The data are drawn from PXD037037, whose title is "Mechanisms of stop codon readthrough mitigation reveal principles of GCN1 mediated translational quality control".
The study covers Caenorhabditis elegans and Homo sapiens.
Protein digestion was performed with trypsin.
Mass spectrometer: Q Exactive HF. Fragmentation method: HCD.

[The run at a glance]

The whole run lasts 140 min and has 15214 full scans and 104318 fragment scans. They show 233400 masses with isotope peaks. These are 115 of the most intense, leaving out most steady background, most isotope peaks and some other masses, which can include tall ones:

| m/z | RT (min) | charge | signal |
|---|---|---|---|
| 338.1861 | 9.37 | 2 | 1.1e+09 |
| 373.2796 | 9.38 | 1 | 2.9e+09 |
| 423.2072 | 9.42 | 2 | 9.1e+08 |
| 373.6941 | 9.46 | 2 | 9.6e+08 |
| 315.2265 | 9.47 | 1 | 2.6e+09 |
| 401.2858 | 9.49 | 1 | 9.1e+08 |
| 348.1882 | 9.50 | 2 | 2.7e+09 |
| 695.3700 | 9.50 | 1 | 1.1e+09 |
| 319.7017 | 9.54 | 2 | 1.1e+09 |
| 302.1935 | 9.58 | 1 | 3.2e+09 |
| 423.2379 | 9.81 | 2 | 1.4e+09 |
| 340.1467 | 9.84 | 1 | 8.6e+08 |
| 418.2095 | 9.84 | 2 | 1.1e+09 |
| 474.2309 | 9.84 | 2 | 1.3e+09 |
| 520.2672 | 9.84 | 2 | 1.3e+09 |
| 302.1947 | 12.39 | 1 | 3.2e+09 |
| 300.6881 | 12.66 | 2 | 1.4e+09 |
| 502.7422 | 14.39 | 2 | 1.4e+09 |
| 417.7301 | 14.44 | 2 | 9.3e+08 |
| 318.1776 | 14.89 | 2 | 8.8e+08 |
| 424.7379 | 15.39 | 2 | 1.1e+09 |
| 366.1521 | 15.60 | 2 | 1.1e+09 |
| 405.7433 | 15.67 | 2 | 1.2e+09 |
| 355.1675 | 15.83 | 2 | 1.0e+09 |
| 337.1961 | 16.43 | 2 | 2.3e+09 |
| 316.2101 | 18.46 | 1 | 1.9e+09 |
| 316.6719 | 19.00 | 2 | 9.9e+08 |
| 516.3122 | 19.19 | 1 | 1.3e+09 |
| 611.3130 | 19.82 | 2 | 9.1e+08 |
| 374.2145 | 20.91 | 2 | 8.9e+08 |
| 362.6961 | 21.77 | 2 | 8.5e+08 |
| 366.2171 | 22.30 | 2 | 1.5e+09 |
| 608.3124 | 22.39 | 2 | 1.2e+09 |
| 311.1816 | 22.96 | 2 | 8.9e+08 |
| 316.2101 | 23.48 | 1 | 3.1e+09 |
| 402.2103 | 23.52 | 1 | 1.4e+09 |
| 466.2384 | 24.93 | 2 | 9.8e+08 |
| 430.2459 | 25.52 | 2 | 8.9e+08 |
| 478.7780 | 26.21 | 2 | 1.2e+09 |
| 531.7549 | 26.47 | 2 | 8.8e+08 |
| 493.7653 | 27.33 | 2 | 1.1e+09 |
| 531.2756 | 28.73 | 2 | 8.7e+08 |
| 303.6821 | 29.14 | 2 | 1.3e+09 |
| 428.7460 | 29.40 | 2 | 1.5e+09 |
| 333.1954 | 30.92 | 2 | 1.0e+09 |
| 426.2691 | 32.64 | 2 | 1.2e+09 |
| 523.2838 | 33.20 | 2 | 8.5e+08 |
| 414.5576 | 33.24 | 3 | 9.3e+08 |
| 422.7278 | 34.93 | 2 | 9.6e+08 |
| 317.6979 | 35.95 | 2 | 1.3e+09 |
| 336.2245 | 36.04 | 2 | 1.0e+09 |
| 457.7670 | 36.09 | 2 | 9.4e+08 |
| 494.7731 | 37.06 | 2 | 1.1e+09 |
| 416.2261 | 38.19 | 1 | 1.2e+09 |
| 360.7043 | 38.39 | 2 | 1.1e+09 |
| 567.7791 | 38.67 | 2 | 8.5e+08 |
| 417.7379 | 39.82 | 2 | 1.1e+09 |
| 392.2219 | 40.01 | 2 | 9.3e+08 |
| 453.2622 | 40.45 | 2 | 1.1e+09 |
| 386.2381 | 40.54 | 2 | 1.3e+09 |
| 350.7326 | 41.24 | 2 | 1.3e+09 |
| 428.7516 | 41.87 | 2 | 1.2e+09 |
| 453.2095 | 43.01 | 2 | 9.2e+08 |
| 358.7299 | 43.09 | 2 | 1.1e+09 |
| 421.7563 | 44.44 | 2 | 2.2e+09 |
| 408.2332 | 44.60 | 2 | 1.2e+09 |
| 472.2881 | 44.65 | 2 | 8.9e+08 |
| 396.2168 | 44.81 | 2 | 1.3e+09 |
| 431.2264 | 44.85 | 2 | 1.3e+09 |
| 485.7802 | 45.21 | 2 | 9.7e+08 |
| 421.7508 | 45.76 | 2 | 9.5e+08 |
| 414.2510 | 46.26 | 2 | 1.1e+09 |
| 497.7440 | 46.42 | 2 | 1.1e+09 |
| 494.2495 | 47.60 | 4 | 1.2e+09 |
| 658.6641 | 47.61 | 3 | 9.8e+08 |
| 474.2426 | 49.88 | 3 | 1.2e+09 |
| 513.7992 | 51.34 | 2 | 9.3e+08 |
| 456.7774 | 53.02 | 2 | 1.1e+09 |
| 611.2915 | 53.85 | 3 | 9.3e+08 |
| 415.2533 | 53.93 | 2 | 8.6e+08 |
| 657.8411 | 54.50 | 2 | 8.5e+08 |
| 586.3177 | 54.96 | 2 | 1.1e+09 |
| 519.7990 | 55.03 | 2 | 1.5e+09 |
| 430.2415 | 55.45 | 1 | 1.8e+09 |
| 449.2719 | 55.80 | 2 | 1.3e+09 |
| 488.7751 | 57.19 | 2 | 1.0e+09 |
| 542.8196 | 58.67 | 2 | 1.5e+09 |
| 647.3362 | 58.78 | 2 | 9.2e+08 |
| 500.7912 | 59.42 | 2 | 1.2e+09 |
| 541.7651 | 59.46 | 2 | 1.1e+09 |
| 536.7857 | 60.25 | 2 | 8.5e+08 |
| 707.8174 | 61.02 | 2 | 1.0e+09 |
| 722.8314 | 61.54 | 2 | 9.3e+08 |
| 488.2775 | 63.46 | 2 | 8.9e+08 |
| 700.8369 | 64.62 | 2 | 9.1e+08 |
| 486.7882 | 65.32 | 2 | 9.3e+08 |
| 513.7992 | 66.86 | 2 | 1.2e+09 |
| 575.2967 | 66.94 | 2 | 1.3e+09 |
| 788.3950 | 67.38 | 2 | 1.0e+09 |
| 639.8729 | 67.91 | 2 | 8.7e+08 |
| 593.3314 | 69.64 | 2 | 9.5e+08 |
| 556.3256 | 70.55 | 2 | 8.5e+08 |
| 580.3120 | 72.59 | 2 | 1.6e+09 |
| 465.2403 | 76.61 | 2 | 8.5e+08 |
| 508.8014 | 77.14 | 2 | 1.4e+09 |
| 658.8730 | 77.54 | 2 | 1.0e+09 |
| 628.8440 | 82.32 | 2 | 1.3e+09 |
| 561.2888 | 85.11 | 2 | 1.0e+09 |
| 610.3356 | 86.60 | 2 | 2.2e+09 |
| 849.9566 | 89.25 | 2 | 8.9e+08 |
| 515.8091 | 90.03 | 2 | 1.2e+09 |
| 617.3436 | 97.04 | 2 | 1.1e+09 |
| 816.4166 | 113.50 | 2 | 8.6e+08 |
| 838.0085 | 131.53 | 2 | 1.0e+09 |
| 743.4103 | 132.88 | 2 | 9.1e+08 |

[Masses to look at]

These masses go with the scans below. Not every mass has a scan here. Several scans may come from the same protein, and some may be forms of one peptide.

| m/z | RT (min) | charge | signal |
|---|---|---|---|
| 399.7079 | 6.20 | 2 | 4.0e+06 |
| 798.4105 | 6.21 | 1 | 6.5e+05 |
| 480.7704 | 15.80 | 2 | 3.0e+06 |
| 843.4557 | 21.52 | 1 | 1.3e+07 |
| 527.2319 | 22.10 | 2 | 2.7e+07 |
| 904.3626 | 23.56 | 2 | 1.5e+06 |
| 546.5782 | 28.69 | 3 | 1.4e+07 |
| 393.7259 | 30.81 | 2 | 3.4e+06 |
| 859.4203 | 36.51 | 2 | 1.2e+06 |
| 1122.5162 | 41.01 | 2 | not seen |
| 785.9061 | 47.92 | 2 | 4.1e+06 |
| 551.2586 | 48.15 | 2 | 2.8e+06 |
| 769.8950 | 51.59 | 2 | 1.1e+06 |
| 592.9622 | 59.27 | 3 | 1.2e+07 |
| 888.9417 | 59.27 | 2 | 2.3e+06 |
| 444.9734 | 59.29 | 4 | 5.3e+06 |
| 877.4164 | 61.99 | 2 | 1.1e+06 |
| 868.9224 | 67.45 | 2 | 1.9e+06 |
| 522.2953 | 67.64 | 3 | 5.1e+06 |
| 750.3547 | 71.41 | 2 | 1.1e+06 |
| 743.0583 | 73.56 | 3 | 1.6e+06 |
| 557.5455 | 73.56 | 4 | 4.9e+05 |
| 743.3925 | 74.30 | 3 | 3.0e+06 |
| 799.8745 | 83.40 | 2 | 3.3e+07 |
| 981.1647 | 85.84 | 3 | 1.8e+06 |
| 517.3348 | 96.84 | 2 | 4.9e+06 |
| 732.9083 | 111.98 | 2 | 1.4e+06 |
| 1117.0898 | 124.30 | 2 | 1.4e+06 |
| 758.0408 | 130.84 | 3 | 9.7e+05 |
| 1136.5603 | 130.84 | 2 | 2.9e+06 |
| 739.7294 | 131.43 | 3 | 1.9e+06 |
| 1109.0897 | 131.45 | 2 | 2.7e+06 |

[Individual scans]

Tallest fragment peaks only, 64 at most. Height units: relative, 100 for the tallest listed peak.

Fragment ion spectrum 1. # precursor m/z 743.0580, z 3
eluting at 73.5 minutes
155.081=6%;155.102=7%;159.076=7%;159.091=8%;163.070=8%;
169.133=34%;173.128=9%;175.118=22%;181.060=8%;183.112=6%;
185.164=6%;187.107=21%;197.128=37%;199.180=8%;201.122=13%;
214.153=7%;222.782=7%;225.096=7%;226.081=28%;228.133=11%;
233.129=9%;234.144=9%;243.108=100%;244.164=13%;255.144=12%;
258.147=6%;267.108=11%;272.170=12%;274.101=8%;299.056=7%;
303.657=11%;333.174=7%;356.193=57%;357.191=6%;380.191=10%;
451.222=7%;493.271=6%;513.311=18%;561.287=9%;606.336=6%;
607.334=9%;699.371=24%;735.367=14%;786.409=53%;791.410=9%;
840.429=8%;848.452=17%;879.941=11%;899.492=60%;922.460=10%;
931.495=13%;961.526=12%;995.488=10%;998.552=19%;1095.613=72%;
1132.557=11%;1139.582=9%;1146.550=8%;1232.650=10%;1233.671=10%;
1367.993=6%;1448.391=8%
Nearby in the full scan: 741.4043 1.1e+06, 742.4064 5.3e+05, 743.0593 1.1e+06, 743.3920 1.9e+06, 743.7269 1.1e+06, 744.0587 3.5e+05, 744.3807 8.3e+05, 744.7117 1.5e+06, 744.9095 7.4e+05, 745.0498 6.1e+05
Explained peaks: 175.12 is y1 +R | 272.17 is y2 +P | 513.31 is y4 +LQ | 699.37 is y6 +GE | 786.41 is y7 +S | 899.49 is y8 +L | 998.55 is y9 +V | 1095.61 is y10 +P | 1232.65 is y11 +H | 879.94 is y15^2 | 243.11 is b2 +NQ | 356.19 is b3 +L | 606.34 is b5 +IH | 735.37 is b6 +E | 848.45 is b7 +L | 995.49 is b8 +M[Oxidation] | 1132.56 is b9 +H | 255.14 is y2-NH3 | 225.10 is b2-H2O | 226.08 is b2-NH3 | 931.50 is b8-CH4SO | 169.13 is internal PV-CO | 173.13 is internal LS-CO | 183.11 is internal LS-H2O | 197.13 is internal PV | 201.12 is internal LS | 267.11 is internal HE | 274.10 is internal SGE | 380.19 is internal IHE | 493.27 is internal LIHE
Match: NQLIHELM[Oxidation]HPVLSGELQPR
Match probability: 0.99
From: Centriole and centriolar satellite protein OFD1 (OFD1, O75665, Homo sapiens)

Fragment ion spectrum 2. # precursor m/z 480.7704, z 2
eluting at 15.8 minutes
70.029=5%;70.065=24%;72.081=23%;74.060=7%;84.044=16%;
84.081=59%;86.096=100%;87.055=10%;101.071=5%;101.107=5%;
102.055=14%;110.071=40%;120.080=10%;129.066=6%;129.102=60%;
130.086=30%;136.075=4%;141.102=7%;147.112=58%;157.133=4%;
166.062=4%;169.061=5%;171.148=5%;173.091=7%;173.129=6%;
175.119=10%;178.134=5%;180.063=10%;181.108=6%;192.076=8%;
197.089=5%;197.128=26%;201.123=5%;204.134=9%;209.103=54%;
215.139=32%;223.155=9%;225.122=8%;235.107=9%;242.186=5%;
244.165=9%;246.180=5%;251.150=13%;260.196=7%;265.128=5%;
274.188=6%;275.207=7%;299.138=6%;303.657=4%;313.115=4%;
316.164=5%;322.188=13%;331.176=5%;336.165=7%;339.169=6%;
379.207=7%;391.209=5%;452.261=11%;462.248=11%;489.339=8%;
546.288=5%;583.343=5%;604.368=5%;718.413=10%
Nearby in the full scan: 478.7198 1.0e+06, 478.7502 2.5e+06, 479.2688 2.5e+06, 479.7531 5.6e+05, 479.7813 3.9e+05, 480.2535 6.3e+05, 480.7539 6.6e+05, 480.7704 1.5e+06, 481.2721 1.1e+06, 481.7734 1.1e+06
Explained peaks: 147.11 is y1 +K | 275.21 is y2 +K | 489.34 is y4 +TL | 604.37 is y5 +D | 718.41 is y6 +N | 129.10 is y1-H2O | 130.09 is y1-NH3 | 225.12 is b2-H2O | 339.17 is b3-H2O | 102.06 is a1 | 215.14 is a2 | 74.06 is immonium T | 84.04 is immonium E-H2O | 84.08 is immonium K-NH3 | 86.10 is immonium L/I | 87.06 is immonium N | 101.11 is immonium K
Match: ELNDTLKK
Match probability: 0.85
From: Coiled-coil domain-containing protein 138 (CCDC138, Q96M89, Homo sapiens)

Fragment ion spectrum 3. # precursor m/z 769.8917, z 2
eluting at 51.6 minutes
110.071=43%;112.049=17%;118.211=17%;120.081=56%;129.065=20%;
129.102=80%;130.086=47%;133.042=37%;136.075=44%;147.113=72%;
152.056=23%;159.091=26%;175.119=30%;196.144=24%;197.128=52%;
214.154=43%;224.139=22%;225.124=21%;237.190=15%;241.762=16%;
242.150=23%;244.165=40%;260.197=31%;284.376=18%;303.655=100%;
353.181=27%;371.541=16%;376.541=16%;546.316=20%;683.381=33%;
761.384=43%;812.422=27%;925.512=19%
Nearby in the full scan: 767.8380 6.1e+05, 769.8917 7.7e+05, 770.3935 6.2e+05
Explained peaks: 147.11 is y1 +K | 260.20 is y2 +L | 546.32 is y5 +SAQ | 683.38 is y6 +H | 812.42 is y7 +E | 925.51 is y8 +I | 242.15 is b2 +QL | 129.10 is y1-H2O | 130.09 is y1-NH3 | 224.14 is b2-H2O | 225.12 is b2-NH3 | 353.18 is b3-NH3 | 214.15 is a2 | 761.38 is p-NH3^2 | 110.07 is immonium H
Match: QLQDEIEHSAQLK
Match probability: 0.99
From: Centriole and centriolar satellite protein OFD1 (OFD1, O75665, Homo sapiens)

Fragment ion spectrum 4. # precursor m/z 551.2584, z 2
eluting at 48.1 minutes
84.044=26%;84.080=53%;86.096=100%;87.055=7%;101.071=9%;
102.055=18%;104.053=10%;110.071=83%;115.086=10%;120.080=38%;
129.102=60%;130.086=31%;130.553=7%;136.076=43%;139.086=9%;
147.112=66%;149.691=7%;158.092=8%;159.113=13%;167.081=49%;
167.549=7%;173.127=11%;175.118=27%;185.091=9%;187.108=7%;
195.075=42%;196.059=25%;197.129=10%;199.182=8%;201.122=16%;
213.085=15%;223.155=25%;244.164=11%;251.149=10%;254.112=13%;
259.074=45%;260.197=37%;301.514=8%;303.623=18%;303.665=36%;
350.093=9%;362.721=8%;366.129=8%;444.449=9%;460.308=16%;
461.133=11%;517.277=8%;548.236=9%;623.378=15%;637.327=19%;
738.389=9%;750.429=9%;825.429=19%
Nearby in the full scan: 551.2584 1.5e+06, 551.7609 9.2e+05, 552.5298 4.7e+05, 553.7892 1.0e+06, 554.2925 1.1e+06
Explained peaks: 147.11 is y1 +K | 260.20 is y2 +L | 460.31 is y4 +SL | 623.38 is y5 +Y | 738.39 is y6 +D | 825.43 is y7 +S | 129.10 is y1-H2O | 130.09 is y1-NH3 | 213.09 is b2-CH4SO | 259.07 is b2-H2O | 461.13 is b4-H2O | 102.06 is a1 | 366.13 is internal SDY | 84.04 is immonium E-H2O | 84.08 is immonium K-NH3 | 86.10 is immonium L/I | 104.05 is immonium M | 136.08 is immonium Y
Match: EM[Oxidation]SDYSLLK
Match probability: 0.99
From: Centriole and centriolar satellite protein OFD1 (OFD1, O75665, Homo sapiens)

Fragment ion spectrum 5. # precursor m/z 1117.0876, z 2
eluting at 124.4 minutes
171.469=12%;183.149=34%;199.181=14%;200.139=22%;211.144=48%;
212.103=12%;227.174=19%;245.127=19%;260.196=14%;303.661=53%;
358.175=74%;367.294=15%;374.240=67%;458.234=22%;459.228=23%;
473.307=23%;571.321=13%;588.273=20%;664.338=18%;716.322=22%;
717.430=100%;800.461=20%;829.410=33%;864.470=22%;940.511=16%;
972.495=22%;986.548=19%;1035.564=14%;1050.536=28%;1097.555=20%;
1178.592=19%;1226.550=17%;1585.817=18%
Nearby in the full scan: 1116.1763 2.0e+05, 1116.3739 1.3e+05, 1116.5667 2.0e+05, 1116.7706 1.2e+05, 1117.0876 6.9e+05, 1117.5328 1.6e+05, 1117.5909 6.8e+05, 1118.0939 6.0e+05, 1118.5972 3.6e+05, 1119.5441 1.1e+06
Explained peaks: 260.20 is y2 +IK | 374.24 is y3 +N | 473.31 is y4 +V | 717.43 is y6 +PF | 864.47 is y7 +M[Oxidation] | 1050.54 is y8 +W | 1178.59 is y9 +Q | 227.17 is b2 +LL | 800.46 is y7-CH4SO | 986.55 is y8-CH4SO | 199.18 is a2 | 459.23 is internal PLM[Oxidation]T | 571.32 is internal PFVNI | 588.27 is internal PLM[Oxidation]TE | 716.32 is internal PLM[Oxidation]TEQ
Match: LLPLM[Oxidation]TEQLQWM[Oxidation]PFVNIK
Match probability: 0.90
From: Coiled-coil domain-containing protein 138 (CCDC138, Q96M89, Homo sapiens)

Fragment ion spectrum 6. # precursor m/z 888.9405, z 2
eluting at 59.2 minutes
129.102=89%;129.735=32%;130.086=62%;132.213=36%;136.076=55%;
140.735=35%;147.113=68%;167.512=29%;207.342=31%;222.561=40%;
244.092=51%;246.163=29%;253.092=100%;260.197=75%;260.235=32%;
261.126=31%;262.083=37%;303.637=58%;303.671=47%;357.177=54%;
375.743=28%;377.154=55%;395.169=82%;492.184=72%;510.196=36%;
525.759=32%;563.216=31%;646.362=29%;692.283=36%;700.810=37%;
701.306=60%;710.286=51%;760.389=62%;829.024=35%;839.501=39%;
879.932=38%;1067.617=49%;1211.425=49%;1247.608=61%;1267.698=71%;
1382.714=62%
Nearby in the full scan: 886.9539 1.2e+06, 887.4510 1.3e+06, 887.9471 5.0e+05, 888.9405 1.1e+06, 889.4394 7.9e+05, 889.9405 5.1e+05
Explained peaks: 147.11 is y1 +K | 260.20 is y2 +L | 839.50 is y7 | 1067.62 is y9 +VE | 1267.70 is y11 +AE | 1382.71 is y12 +D | 760.39 is y13^2 +H | 395.17 is b3 +EQH | 510.20 is b4 +D | 710.29 is b6 +AE | 129.10 is y1-H2O | 130.09 is y1-NH3 | 377.15 is b3-H2O | 492.18 is b4-H2O | 563.22 is b5-H2O | 700.81 is b12-H2O^2 | 701.31 is b12-NH3^2 | 879.93 is p-H2O^2 | 253.09 is internal HD
Match: EQHDAEVEHLTEVLK
Match probability: 0.99
From: Coiled-coil domain-containing protein 138 (CCDC138, Q96M89, Homo sapiens)

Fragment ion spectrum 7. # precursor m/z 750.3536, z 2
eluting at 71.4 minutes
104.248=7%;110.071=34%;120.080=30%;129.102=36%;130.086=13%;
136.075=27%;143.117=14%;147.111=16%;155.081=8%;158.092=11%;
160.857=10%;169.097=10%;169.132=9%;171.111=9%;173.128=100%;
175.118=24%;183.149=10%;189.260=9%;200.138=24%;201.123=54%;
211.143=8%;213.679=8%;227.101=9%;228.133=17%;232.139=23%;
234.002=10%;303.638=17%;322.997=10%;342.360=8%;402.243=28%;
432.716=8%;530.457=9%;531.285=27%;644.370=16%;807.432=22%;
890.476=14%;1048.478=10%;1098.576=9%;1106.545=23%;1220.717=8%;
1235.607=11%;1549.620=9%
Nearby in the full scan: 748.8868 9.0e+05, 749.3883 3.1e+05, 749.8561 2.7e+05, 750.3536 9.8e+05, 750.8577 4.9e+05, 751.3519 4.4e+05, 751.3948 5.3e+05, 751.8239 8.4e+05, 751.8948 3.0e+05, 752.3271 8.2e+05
Explained peaks: 175.12 is y1 +R | 232.14 is y2 +G | 402.24 is y4 +GL | 531.29 is y5 +E | 644.37 is y6 +L | 807.43 is y7 +Y | 201.12 is b2 +SL | 158.09 is y1-NH3 | 1106.55 is y10-CH4SO | 173.13 is a2 | 143.12 is internal GL-CO | 171.11 is internal GL | 228.13 is internal GLG | 136.08 is immonium Y
Match: SLESEM[Oxidation]YLEGLGR
Match probability: 0.99
From: Centriole and centriolar satellite protein OFD1 (OFD1, O75665, Homo sapiens)

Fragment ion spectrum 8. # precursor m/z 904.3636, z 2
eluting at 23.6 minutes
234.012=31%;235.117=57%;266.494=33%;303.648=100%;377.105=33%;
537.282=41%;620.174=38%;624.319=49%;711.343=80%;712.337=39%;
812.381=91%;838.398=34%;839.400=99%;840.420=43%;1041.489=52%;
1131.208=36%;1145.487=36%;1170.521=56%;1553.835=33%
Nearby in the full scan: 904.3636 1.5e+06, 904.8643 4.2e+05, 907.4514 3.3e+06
Explained peaks: 537.28 is y4 | 624.32 is y5 +S | 711.34 is y6 +S | 812.38 is y7 +T | 1041.49 is y9 +TQ | 1170.52 is y10 +E | 620.17 is b5-H2O
Match: ESC[Carbamidomethyl]NM[Oxidation]ETQTSSTFNR
Match probability: 0.90
From: Centriole and centriolar satellite protein OFD1 (OFD1, O75665, Homo sapiens)

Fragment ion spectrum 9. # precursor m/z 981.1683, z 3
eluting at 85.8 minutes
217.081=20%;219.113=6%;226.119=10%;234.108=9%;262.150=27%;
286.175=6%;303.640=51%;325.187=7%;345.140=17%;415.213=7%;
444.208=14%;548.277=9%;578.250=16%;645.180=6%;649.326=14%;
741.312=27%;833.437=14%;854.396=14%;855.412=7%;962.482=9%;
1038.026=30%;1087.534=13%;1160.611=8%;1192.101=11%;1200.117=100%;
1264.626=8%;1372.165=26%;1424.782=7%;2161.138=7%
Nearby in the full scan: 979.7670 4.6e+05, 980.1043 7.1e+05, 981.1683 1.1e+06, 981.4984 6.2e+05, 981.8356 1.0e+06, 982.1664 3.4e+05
Explained peaks: 262.15 is y2 +SR | 548.28 is y6 | 649.33 is y7 +T | 833.44 is y9 +AL | 962.48 is y10 +E | 1160.61 is y12 +VV | 1038.03 is y20^2 | 1200.12 is y23^2 +PQV | 1372.17 is y26^2 +SEQ | 286.18 is b3 +VVS | 415.21 is b4 +E | 217.08 is internal SE | 226.12 is internal QP | 325.19 is internal PQV | 345.14 is internal SEQ | 444.21 is internal VSEQ
Match: VVSEQPQVGTLEERNDVVEALTGSAASR
Match probability: 0.90
From: Centriole and centriolar satellite protein OFD1 (OFD1, O75665, Homo sapiens)

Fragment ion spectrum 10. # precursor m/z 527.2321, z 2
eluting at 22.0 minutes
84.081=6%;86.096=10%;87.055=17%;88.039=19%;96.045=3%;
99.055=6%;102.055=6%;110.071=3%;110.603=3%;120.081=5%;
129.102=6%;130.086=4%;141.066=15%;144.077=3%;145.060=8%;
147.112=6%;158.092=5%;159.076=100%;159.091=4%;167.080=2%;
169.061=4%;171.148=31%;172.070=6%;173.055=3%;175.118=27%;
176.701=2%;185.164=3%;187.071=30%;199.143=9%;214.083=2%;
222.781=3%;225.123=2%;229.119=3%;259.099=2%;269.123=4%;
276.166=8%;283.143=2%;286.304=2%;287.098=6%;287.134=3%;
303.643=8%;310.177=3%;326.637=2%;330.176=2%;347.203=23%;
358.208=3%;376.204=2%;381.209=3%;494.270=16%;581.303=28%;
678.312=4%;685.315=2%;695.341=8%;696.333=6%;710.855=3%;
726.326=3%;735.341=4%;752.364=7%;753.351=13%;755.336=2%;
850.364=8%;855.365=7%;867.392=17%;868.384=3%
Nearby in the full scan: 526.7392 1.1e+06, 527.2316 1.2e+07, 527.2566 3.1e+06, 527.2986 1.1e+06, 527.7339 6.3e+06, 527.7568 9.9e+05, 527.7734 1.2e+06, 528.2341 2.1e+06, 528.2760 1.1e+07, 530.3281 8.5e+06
Explained peaks: 175.12 is y1 +R | 276.17 is y2 +T | 347.20 is y3 +A | 494.27 is y4 +F | 581.30 is y5 +S | 695.34 is y6 +N | 752.36 is y7 +G | 867.39 is y8 +N[Deamidated] | 187.07 is b2 +DA | 158.09 is y1-NH3 | 330.18 is y3-NH3 | 678.31 is y6-NH3 | 735.34 is y7-NH3 | 850.36 is y8-NH3 | 169.06 is b2-H2O | 88.04 is a1 | 159.08 is a2 | 144.08 is internal GN-CO | 145.06 is internal N[Deamidated]G-CO | 172.07 is internal GN | 173.06 is internal N[Deamidated]G | 287.10 is internal N[Deamidated]GN | 87.06 is immonium N | 120.08 is immonium F
Match: DAN[Deamidated]GNSFATR
Match probability: 0.65
Not ruled out: DANGN[Deamidated]SFATR, probability 0.30
The peaks do not settle the modification site.
From: Small ribosomal subunit protein eS4, X isoform (RPS4X, P62701, Homo sapiens) (or a close relative)

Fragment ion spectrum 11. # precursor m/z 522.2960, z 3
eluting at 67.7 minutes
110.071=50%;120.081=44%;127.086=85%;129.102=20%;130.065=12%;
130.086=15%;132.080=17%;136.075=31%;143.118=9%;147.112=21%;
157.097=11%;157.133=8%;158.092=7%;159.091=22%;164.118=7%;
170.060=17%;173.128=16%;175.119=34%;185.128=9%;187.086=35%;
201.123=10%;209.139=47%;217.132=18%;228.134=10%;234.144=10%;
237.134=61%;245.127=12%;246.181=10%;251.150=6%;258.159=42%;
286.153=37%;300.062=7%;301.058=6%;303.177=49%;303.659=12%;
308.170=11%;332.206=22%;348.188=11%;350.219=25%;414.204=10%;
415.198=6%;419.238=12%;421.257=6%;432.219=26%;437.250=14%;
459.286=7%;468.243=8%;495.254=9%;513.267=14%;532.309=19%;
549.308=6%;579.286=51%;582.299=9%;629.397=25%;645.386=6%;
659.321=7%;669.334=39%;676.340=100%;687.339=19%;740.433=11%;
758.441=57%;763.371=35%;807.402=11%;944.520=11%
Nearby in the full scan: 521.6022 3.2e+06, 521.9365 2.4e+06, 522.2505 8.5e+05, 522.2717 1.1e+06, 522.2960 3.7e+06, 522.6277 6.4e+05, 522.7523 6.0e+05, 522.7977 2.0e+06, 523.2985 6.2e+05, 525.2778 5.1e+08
Explained peaks: 147.11 is y1 +K | 234.14 is y2 +S | 348.19 is y3 +N | 532.31 is y5 +AI | 645.39 is y6 +I | 308.17 is b3 +AVH | 421.26 is b4 +L | 549.31 is b5 +Q | 807.40 is b7 +EE | 129.10 is y1-H2O | 130.09 is y1-NH3 | 143.12 is a2 | 110.07 is immonium H
Match: AVHLQEELIAINSK
Match probability: 0.90
From: Centriole and centriolar satellite protein OFD1 (OFD1, O75665, Homo sapiens)
Likely co-fragmented peptide: HVISYSLSPFEQR, charge 3, m/z 521.60; its peaks: 175.12 is y1 | 237.13 is b2 | 303.18 is y2 | 350.22 is b3 | 432.22 is y3 | 437.25 is b4 | 579.29 is y4 | 676.34 is y5 | 687.34 is b6 | 763.37 is y6

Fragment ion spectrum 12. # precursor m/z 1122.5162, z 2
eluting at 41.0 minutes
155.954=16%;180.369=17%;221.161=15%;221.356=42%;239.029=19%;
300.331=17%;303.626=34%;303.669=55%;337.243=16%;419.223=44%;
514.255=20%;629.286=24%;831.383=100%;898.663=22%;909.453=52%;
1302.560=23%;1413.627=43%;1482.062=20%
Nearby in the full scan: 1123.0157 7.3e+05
Explained peaks: none made
Match: not identified

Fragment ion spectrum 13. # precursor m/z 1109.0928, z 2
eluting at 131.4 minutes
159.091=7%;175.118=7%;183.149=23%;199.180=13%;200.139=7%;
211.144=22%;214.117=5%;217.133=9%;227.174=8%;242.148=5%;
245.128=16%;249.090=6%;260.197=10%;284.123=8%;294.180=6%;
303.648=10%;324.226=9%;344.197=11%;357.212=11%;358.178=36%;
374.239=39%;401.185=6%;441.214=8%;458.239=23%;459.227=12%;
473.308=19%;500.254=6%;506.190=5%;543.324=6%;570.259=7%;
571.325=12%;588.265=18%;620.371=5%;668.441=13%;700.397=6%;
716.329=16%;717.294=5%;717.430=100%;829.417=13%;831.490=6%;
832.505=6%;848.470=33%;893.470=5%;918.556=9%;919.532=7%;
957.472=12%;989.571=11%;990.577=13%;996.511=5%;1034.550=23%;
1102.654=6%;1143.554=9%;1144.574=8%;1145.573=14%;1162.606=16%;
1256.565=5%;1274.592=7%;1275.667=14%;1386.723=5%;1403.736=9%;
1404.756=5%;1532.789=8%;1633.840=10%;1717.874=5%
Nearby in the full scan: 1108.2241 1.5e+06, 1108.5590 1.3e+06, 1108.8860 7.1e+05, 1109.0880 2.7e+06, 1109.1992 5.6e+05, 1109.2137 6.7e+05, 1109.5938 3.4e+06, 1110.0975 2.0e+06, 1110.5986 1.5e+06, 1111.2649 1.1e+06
Relative to scan 5, this peptide measures about 15.99 Da lighter. The peaks in common include that scan's b2, y2, y3, y4 and y6. Moved by the same mass: that scan's y7 to 848.47, y8 to 1034.55, y9 to 1162.61.
Explained peaks: 260.20 is y2 +IK | 374.24 is y3 +N | 473.31 is y4 +V | 620.37 is y5 +F | 717.43 is y6 +P | 848.47 is y7 +M | 1034.55 is y8 +W | 1162.61 is y9 +Q | 1403.74 is y11 +QL | 1532.79 is y12 +E | 1633.84 is y13 +T | 227.17 is b2 +LL | 324.23 is b3 +P | 357.21 is y3-NH3 | 700.40 is y6-NH3 | 1145.57 is y9-NH3 | 1386.72 is y11-NH3 | 199.18 is a2 | 183.15 is internal LP-CO | 211.14 is internal LP | 214.12 is internal VN | 217.13 is internal PF-CO | 242.15 is internal QL | 245.13 is internal PF | 249.09 is internal M[Oxidation]T | 344.20 is internal PFV | 358.18 is internal PLM[Oxidation] | 458.24 is internal PFVN | 459.23 is internal PLM[Oxidation]T | 506.19 is internal M[Oxidation]TEQ | 571.33 is internal PFVNI | 588.27 is internal PLM[Oxidation]TE | 716.33 is internal PLM[Oxidation]TEQ | 159.09 is immonium W
Match: LLPLM[Oxidation]TEQLQWMPFVNIK
Match probability: 0.99
From: Coiled-coil domain-containing protein 138 (CCDC138, Q96M89, Homo sapiens)

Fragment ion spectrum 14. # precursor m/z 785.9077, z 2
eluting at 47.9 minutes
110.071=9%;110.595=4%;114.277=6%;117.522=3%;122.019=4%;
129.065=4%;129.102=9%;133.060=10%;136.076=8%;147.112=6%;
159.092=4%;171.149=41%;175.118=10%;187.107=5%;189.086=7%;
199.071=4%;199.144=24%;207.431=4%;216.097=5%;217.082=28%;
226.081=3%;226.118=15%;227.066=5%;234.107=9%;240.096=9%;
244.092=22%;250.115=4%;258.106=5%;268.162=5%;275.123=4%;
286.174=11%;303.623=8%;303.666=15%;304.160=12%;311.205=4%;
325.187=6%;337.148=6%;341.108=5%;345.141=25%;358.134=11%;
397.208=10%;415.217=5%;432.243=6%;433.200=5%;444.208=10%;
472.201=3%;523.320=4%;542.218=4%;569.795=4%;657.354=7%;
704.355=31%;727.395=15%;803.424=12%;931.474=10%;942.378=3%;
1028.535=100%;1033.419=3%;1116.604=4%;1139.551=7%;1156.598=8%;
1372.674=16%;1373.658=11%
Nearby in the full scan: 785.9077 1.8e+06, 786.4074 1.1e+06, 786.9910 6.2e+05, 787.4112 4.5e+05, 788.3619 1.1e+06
Explained peaks: 175.12 is y1 +R | 304.16 is y2 +E | 433.20 is y3 +E | 704.36 is y6 +GTL | 803.42 is y7 +V | 931.47 is y8 +Q | 1028.54 is y9 +P | 1156.60 is y10 +Q | 1372.67 is y12 +SE | 199.14 is b2 +VV | 286.17 is b3 +S | 415.22 is b4 +E | 1139.55 is y10-NH3 | 569.80 is y10-H2O^2 | 268.16 is b3-H2O | 397.21 is b4-H2O | 171.15 is a2 | 187.11 is internal VS | 189.09 is internal SE-CO | 199.07 is internal SE-H2O | 217.08 is internal SE | 226.12 is internal QP | 240.10 is internal EQ-H2O | 258.11 is internal EQ | 325.19 is internal PQV | 345.14 is internal SEQ | 444.21 is internal VSEQ
Match: VVSEQPQVGTLEER
Match probability: 0.99
From: Centriole and centriolar satellite protein OFD1 (OFD1, O75665, Homo sapiens)

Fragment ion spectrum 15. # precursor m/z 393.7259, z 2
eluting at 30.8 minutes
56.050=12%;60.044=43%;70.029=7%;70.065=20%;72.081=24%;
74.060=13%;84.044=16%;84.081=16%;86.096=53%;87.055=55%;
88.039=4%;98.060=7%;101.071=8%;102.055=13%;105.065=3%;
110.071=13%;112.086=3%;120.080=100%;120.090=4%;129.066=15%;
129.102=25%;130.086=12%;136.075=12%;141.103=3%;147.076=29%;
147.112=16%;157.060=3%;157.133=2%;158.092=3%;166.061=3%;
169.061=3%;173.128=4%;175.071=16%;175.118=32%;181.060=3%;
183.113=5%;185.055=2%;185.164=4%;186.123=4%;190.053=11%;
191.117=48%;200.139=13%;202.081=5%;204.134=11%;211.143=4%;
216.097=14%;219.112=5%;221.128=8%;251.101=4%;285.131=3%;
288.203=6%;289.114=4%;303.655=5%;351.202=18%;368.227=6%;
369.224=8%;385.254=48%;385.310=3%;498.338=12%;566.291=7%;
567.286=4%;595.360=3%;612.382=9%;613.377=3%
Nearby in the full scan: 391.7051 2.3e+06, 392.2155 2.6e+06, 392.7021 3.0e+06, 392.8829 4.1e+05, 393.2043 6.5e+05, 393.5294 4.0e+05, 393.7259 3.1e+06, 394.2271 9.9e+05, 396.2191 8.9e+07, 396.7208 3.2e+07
Explained peaks: 175.12 is y1 +R | 288.20 is y2 +L | 385.25 is y3 +P | 498.34 is y4 +L | 612.38 is y5 +N | 175.07 is b2 +SS | 289.11 is b3 +N | 158.09 is y1-NH3 | 368.23 is y3-NH3 | 595.36 is y5-NH3 | 157.06 is b2-H2O | 60.04 is a1 | 147.08 is a2 | 70.07 is immonium P | 86.10 is immonium L/I | 87.06 is immonium N | 112.09 is immonium R-NH3
Match: SSNLPLR
Match probability: 0.99
From: Coiled-coil domain-containing protein 138 (CCDC138, Q96M89, Homo sapiens)

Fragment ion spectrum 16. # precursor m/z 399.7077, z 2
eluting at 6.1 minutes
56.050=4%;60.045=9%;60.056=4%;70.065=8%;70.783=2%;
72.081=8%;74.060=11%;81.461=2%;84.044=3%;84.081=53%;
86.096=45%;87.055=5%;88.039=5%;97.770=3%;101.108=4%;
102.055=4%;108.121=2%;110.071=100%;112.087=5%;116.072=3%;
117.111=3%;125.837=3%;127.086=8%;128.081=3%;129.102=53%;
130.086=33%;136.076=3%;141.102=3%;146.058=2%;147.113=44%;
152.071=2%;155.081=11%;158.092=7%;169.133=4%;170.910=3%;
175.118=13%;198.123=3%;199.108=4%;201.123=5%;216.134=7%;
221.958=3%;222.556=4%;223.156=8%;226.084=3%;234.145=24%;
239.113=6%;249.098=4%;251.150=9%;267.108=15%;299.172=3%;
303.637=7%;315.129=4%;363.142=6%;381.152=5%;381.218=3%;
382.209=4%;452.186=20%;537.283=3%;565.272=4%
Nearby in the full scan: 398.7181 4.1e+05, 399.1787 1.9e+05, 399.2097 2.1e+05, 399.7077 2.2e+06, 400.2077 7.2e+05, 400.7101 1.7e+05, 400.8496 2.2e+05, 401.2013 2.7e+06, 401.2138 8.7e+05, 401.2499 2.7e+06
Explained peaks: 147.11 is y1 +K | 234.15 is y2 +S | 267.11 is b2 +HE | 381.15 is b3 +N | 452.19 is b4 +A | 565.27 is b5 +L | 129.10 is y1-H2O | 130.09 is y1-NH3 | 216.13 is y2-H2O | 201.12 is y4-NH3^2 | 249.10 is b2-H2O | 363.14 is b3-H2O | 239.11 is a2 | 299.17 is internal NAL | 315.13 is internal ENA | 60.05 is immonium S | 84.04 is immonium E-H2O | 84.08 is immonium K-NH3 | 86.10 is immonium L/I | 87.06 is immonium N | 101.11 is immonium K | 102.06 is immonium E | 110.07 is immonium H
Match: HENALSK
Match probability: 0.95
From: Coiled-coil domain-containing protein 138 (CCDC138, Q96M89, Homo sapiens)

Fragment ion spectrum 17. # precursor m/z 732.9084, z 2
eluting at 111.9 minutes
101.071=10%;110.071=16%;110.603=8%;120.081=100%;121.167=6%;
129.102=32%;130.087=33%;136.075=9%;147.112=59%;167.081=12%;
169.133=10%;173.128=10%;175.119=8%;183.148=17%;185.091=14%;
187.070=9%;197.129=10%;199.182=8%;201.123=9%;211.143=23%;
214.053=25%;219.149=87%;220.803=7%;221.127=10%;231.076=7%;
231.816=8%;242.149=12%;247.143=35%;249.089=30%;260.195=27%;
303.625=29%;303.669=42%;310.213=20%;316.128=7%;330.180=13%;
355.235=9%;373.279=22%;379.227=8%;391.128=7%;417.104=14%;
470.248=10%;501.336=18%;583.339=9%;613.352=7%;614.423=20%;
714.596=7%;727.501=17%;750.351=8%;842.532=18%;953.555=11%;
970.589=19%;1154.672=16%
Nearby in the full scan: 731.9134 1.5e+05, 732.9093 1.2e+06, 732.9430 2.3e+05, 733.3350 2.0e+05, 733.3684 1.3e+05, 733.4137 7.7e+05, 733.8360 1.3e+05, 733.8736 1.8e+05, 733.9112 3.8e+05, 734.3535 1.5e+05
Explained peaks: 147.11 is y1 +K | 260.20 is y2 +I | 373.28 is y3 +L | 501.34 is y4 +Q | 614.42 is y5 +L | 727.50 is y6 +L | 842.53 is y7 +D | 970.59 is y8 +Q | 247.14 is b2 +VF | 129.10 is y1-H2O | 130.09 is y1-NH3 | 953.56 is y8-NH3 | 1154.67 is y10-CH4SO | 330.18 is b3-H2O | 219.15 is a2 | 242.15 is internal LQ | 249.09 is internal TM[Oxidation] | 355.24 is internal LLQ | 391.13 is internal M[Oxidation]QD | 101.07 is immonium Q | 120.08 is immonium F
Match: VFTM[Oxidation]QDLLQLIK
Match probability: 0.99
From: Centriole and centriolar satellite protein OFD1 (OFD1, O75665, Homo sapiens)

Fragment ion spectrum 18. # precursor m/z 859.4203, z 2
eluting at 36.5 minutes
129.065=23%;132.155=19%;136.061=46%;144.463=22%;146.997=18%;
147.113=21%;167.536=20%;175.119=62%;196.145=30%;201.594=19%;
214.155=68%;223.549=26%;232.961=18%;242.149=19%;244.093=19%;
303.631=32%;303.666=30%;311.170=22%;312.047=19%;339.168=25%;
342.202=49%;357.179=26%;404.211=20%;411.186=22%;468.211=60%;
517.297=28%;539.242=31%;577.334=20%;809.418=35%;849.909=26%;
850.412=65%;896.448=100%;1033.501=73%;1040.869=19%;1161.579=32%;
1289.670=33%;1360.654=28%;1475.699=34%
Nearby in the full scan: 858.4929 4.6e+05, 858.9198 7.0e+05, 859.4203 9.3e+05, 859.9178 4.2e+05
Explained peaks: 175.12 is y1 +R | 577.33 is y5 | 809.42 is y7 +TM | 896.45 is y8 +S | 1033.50 is y9 +H | 1161.58 is y10 +Q | 1360.65 is y13 +AGA | 1475.70 is y14 +D | 242.15 is b2 +QL | 357.18 is b3 +D | 339.17 is b3-H2O | 411.19 is b4-NH3 | 468.21 is b5-NH3 | 539.24 is b6-NH3 | 214.16 is a2 | 849.91 is p-H2O^2 | 850.41 is p-NH3^2 | 129.07 is internal AG | 244.09 is internal DAG
Match: QLDAGAQHSTMTSTLR at M+1
Match probability: 0.99
From: Coiled-coil domain-containing protein 138 (CCDC138, Q96M89, Homo sapiens)

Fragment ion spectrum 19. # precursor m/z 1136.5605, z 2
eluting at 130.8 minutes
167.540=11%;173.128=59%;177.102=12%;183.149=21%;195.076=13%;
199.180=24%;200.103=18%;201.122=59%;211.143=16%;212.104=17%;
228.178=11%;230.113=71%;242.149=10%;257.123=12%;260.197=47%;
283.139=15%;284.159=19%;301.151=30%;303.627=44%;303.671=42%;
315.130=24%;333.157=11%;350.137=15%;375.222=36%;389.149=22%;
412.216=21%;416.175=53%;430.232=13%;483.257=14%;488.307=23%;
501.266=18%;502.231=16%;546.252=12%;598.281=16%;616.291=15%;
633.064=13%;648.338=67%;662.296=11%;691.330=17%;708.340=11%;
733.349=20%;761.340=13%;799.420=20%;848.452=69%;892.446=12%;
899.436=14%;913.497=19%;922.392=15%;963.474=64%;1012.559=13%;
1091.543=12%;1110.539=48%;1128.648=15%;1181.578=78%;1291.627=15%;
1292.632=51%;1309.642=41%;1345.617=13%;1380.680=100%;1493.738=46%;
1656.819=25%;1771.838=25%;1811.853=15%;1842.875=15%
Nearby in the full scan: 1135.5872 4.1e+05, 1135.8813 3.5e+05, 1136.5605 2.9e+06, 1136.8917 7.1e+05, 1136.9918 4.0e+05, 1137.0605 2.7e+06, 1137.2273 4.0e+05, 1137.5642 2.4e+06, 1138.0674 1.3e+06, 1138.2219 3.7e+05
Explained peaks: 260.20 is y2 +LK | 375.22 is y3 +D | 488.31 is y4 +L | 648.34 is y5 +C[Carbamidomethyl] | 848.45 is y7 +SL | 1110.54 is y9 +FD | 1181.58 is y10 +A | 1380.68 is y12 +AQ | 1493.74 is y13 +L | 1656.82 is y14 +Y | 1771.84 is y15 +D | 1842.88 is y16 +A | 201.12 is b2 +TV | 430.23 is b4 +TQ | 501.27 is b5 +A | 616.29 is b6 +D | 892.45 is b8 +YL | 963.47 is b9 +A | 1091.54 is b10 +Q | 1309.64 is b12 +AF | 284.16 is b3-H2O | 412.22 is b4-H2O | 483.26 is b5-H2O | 598.28 is b6-H2O | 761.34 is b7-H2O | 1291.63 is b12-H2O | 1292.63 is b12-NH3 | 173.13 is a2 | 200.10 is internal QA | 212.10 is internal TQ-H2O | 230.11 is internal TQ | 283.14 is internal TQA-H2O | 301.15 is internal TQA | 315.13 is internal QAD | 389.15 is internal C[Carbamidomethyl]LD | 416.18 is internal TQAD | 502.23 is internal LC[Carbamidomethyl]LD
Match: TVTQADYLAQAFDSLC[Carbamidomethyl]LDLK
Match probability: 0.99
From: Coiled-coil domain-containing protein 138 (CCDC138, Q96M89, Homo sapiens)

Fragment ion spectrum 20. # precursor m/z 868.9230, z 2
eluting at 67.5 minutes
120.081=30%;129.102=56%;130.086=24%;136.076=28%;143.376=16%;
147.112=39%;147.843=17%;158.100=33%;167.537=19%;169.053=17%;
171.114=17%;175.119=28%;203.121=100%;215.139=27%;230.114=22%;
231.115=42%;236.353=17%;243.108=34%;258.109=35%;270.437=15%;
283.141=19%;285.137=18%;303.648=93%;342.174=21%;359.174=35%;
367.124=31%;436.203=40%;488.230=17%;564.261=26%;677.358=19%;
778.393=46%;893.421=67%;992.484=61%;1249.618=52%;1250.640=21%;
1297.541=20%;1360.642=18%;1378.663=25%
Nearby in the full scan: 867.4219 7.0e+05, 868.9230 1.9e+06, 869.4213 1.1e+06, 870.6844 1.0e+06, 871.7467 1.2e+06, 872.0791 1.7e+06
Explained peaks: 147.11 is y1 +K | 436.20 is y4 +SSD | 564.26 is y5 +Q | 778.39 is y7 +TL | 893.42 is y8 +D | 992.48 is y9 +V | 1249.62 is y12 +GSL | 1378.66 is y13 +E | 231.12 is b2 +MV | 359.17 is b3 +Q | 129.10 is y1-H2O | 130.09 is y1-NH3 | 488.23 is y9-NH3^2 | 203.12 is a2 | 215.14 is internal TL | 230.11 is internal QE-CO | 258.11 is internal QE
Match: MVQEGSLVDTLQSSDK
Match probability: 0.99
From: Centriole and centriolar satellite protein OFD1 (OFD1, O75665, Homo sapiens)

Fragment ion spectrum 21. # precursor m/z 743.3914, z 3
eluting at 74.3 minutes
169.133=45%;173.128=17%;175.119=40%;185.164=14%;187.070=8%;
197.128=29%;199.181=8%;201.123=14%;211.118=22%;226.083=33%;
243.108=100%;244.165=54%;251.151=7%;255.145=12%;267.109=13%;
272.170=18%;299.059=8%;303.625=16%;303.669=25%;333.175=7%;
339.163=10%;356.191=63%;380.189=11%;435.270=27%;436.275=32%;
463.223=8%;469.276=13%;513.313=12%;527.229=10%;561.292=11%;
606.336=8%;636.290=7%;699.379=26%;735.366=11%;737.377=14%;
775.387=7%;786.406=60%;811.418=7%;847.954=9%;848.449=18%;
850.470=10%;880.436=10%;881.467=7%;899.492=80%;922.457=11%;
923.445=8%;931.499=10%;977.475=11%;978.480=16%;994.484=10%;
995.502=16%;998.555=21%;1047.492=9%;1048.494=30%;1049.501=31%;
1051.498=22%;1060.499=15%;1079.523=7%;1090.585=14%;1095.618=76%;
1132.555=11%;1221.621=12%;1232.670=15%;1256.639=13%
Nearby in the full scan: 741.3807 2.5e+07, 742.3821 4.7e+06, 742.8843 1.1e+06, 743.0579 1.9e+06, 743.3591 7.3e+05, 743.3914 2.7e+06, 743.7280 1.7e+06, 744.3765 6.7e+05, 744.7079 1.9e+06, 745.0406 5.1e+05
Explained peaks: 175.12 is y1 +R | 272.17 is y2 +P | 513.31 is y4 +LQ | 699.38 is y6 +GE | 786.41 is y7 +S | 899.49 is y8 +L | 998.56 is y9 +V | 1095.62 is y10 +P | 1232.67 is y11 +H | 811.42 is y14^2 +ELM[Oxidation] | 243.11 is b2 +NQ | 356.19 is b3 +L | 469.28 is b4 +I | 606.34 is b5 +H | 303.67 is b5^2 | 735.37 is b6 +E | 848.45 is b7 +L | 995.50 is b8 +M[Oxidation] | 1132.56 is b9 +H | 255.15 is y2-NH3 | 881.47 is y8-H2O | 226.08 is b2-NH3 | 339.16 is b3-NH3 | 931.50 is b8-CH4SO | 977.48 is b8-H2O | 978.48 is b8-NH3 | 737.38 is p-NH3^3 | 169.13 is internal PV-CO | 173.13 is internal LS-CO | 187.07 is internal GE | 197.13 is internal PV | 201.12 is internal LS | 251.15 is internal IH | 267.11 is internal HE | 380.19 is internal IHE | 527.23 is internal HELM[Oxidation]
Match: NQLIHELM[Oxidation]HPVLSGELQPR at M+1
Match probability: 0.99
From: Centriole and centriolar satellite protein OFD1 (OFD1, O75665, Homo sapiens)

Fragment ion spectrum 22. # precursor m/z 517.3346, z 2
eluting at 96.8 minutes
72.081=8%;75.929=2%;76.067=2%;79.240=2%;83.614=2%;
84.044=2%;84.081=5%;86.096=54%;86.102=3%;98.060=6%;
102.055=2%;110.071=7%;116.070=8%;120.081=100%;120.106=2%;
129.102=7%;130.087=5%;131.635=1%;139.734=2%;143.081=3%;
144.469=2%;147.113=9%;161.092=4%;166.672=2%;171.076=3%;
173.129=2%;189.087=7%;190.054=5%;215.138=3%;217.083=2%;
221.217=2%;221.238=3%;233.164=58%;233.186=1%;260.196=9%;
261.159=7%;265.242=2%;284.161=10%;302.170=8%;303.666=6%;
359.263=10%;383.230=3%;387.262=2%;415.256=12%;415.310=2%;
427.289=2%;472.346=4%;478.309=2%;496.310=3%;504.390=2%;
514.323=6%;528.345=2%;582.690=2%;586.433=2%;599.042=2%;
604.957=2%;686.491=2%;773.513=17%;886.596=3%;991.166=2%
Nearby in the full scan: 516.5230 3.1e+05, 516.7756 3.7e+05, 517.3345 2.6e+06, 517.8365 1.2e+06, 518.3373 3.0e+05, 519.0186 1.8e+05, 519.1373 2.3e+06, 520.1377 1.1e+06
Explained peaks: 147.11 is y1 +K | 260.20 is y2 +L | 359.26 is y3 +V | 472.35 is y4 +I | 773.51 is y7 +STL | 387.26 is y7^2 | 886.60 is y8 +L | 261.16 is b2 +FL | 129.10 is y1-H2O | 130.09 is y1-NH3 | 233.16 is a2 | 161.09 is internal ST-CO | 171.08 is internal ST-H2O | 189.09 is internal ST | 215.14 is internal TL | 284.16 is internal LST-H2O | 302.17 is internal LST | 415.26 is internal LSTL | 427.29 is internal TLIV | 72.08 is immonium V | 84.08 is immonium K-NH3 | 86.10 is immonium L/I | 120.08 is immonium F
Match: FLSTLIVLK
Match probability: 0.99
From: Coiled-coil domain-containing protein 138 (CCDC138, Q96M89, Homo sapiens)

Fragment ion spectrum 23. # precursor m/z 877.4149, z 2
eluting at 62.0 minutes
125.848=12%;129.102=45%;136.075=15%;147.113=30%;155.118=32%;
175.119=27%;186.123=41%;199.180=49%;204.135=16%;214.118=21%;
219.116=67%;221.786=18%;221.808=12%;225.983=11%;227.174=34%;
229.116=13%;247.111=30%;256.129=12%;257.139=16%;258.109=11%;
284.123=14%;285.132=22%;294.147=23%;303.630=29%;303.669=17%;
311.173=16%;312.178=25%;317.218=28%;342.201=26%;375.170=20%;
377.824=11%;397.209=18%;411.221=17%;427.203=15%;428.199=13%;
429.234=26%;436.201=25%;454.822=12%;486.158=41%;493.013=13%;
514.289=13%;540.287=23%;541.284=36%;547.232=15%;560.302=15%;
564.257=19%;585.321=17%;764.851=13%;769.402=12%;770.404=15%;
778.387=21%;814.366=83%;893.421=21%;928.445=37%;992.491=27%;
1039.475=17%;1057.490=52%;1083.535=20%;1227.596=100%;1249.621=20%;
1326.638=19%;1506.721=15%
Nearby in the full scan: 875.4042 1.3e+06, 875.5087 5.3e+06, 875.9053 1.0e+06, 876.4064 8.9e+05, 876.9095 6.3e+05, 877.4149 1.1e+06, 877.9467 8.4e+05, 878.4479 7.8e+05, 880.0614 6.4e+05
Explained peaks: 147.11 is y1 +K | 436.20 is y4 +SSD | 564.26 is y5 +Q | 778.39 is y7 +TL | 893.42 is y8 +D | 992.49 is y9 +V | 1249.62 is y12 +GSL | 1506.72 is y14 +QE | 247.11 is b2 +M[Oxidation]V | 375.17 is b3 +Q | 129.10 is y1-H2O | 547.23 is y5-NH3 | 311.17 is b3-CH4SO | 219.12 is a2 | 429.23 is internal LVDT
Match: M[Oxidation]VQEGSLVDTLQSSDK at M+1
Match probability: 0.99
From: Centriole and centriolar satellite protein OFD1 (OFD1, O75665, Homo sapiens)

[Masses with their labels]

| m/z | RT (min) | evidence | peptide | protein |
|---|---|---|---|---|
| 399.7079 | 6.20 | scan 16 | HENALSK | CCDC138 |
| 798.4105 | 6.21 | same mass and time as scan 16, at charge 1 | HENALSK | CCDC138 |
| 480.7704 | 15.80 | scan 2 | ELNDTLKK | CCDC138 |
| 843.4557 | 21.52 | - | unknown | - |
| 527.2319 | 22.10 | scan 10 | DAN[Deamidated]GNSFATR (site uncertain) | RPS4X (or a close relative) |
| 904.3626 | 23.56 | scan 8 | ESC[Carbamidomethyl]NM[Oxidation]ETQTSSTFNR | OFD1 |
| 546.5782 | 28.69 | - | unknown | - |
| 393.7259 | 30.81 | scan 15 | SSNLPLR | CCDC138 |
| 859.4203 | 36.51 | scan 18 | QLDAGAQHSTMTSTLR at M+1 | CCDC138 |
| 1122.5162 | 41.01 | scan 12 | unknown | - |
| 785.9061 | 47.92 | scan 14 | VVSEQPQVGTLEER | OFD1 |
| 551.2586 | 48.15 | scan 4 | EM[Oxidation]SDYSLLK | OFD1 |
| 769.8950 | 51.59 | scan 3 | QLQDEIEHSAQLK | OFD1 |
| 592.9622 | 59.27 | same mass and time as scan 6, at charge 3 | EQHDAEVEHLTEVLK | CCDC138 |
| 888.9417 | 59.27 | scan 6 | EQHDAEVEHLTEVLK | CCDC138 |
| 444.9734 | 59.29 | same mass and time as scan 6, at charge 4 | EQHDAEVEHLTEVLK | CCDC138 |
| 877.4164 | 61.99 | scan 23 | M[Oxidation]VQEGSLVDTLQSSDK at M+1 | OFD1 |
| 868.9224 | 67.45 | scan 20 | MVQEGSLVDTLQSSDK | OFD1 |
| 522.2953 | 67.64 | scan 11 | AVHLQEELIAINSK | OFD1 |
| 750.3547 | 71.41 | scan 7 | SLESEM[Oxidation]YLEGLGR | OFD1 |
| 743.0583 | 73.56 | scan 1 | NQLIHELM[Oxidation]HPVLSGELQPR | OFD1 |
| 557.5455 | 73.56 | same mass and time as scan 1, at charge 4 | NQLIHELM[Oxidation]HPVLSGELQPR | OFD1 |
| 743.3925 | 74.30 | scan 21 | NQLIHELM[Oxidation]HPVLSGELQPR at M+1 | OFD1 |
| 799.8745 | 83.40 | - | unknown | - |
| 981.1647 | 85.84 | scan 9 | VVSEQPQVGTLEERNDVVEALTGSAASR | OFD1 |
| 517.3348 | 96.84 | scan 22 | FLSTLIVLK | CCDC138 |
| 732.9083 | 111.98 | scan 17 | VFTM[Oxidation]QDLLQLIK | OFD1 |
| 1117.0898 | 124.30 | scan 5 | LLPLM[Oxidation]TEQLQWM[Oxidation]PFVNIK | CCDC138 |
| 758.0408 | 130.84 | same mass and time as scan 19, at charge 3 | TVTQADYLAQAFDSLC[Carbamidomethyl]LDLK | CCDC138 |
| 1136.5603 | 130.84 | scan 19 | TVTQADYLAQAFDSLC[Carbamidomethyl]LDLK | CCDC138 |
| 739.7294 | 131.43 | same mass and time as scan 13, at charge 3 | LLPLM[Oxidation]TEQLQWMPFVNIK | CCDC138 |
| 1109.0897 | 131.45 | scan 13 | LLPLM[Oxidation]TEQLQWMPFVNIK | CCDC138 |

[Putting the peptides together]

- Scans 1, 3, 4, 7, 8, 9, 11, 14, 17, 20, 21 and 23: 10 peptides of Centriole and centriolar satellite protein OFD1 (OFD1, O75665, Homo sapiens). These scans cover residues 42-60, 105-116, 155-169, 379-392, 433-441, 510-522, 697-724, 745-757 and 981-996 of its 1012 residues.
- Scans 2, 5, 6, 13, 15, 16, 18, 19 and 22: 8 peptides of Coiled-coil domain-containing protein 138 (CCDC138, Q96M89, Homo sapiens). These scans cover residues 222-228, 245-259, 277-284, 403-420, 435-450 and 486-521 of its 665 residues.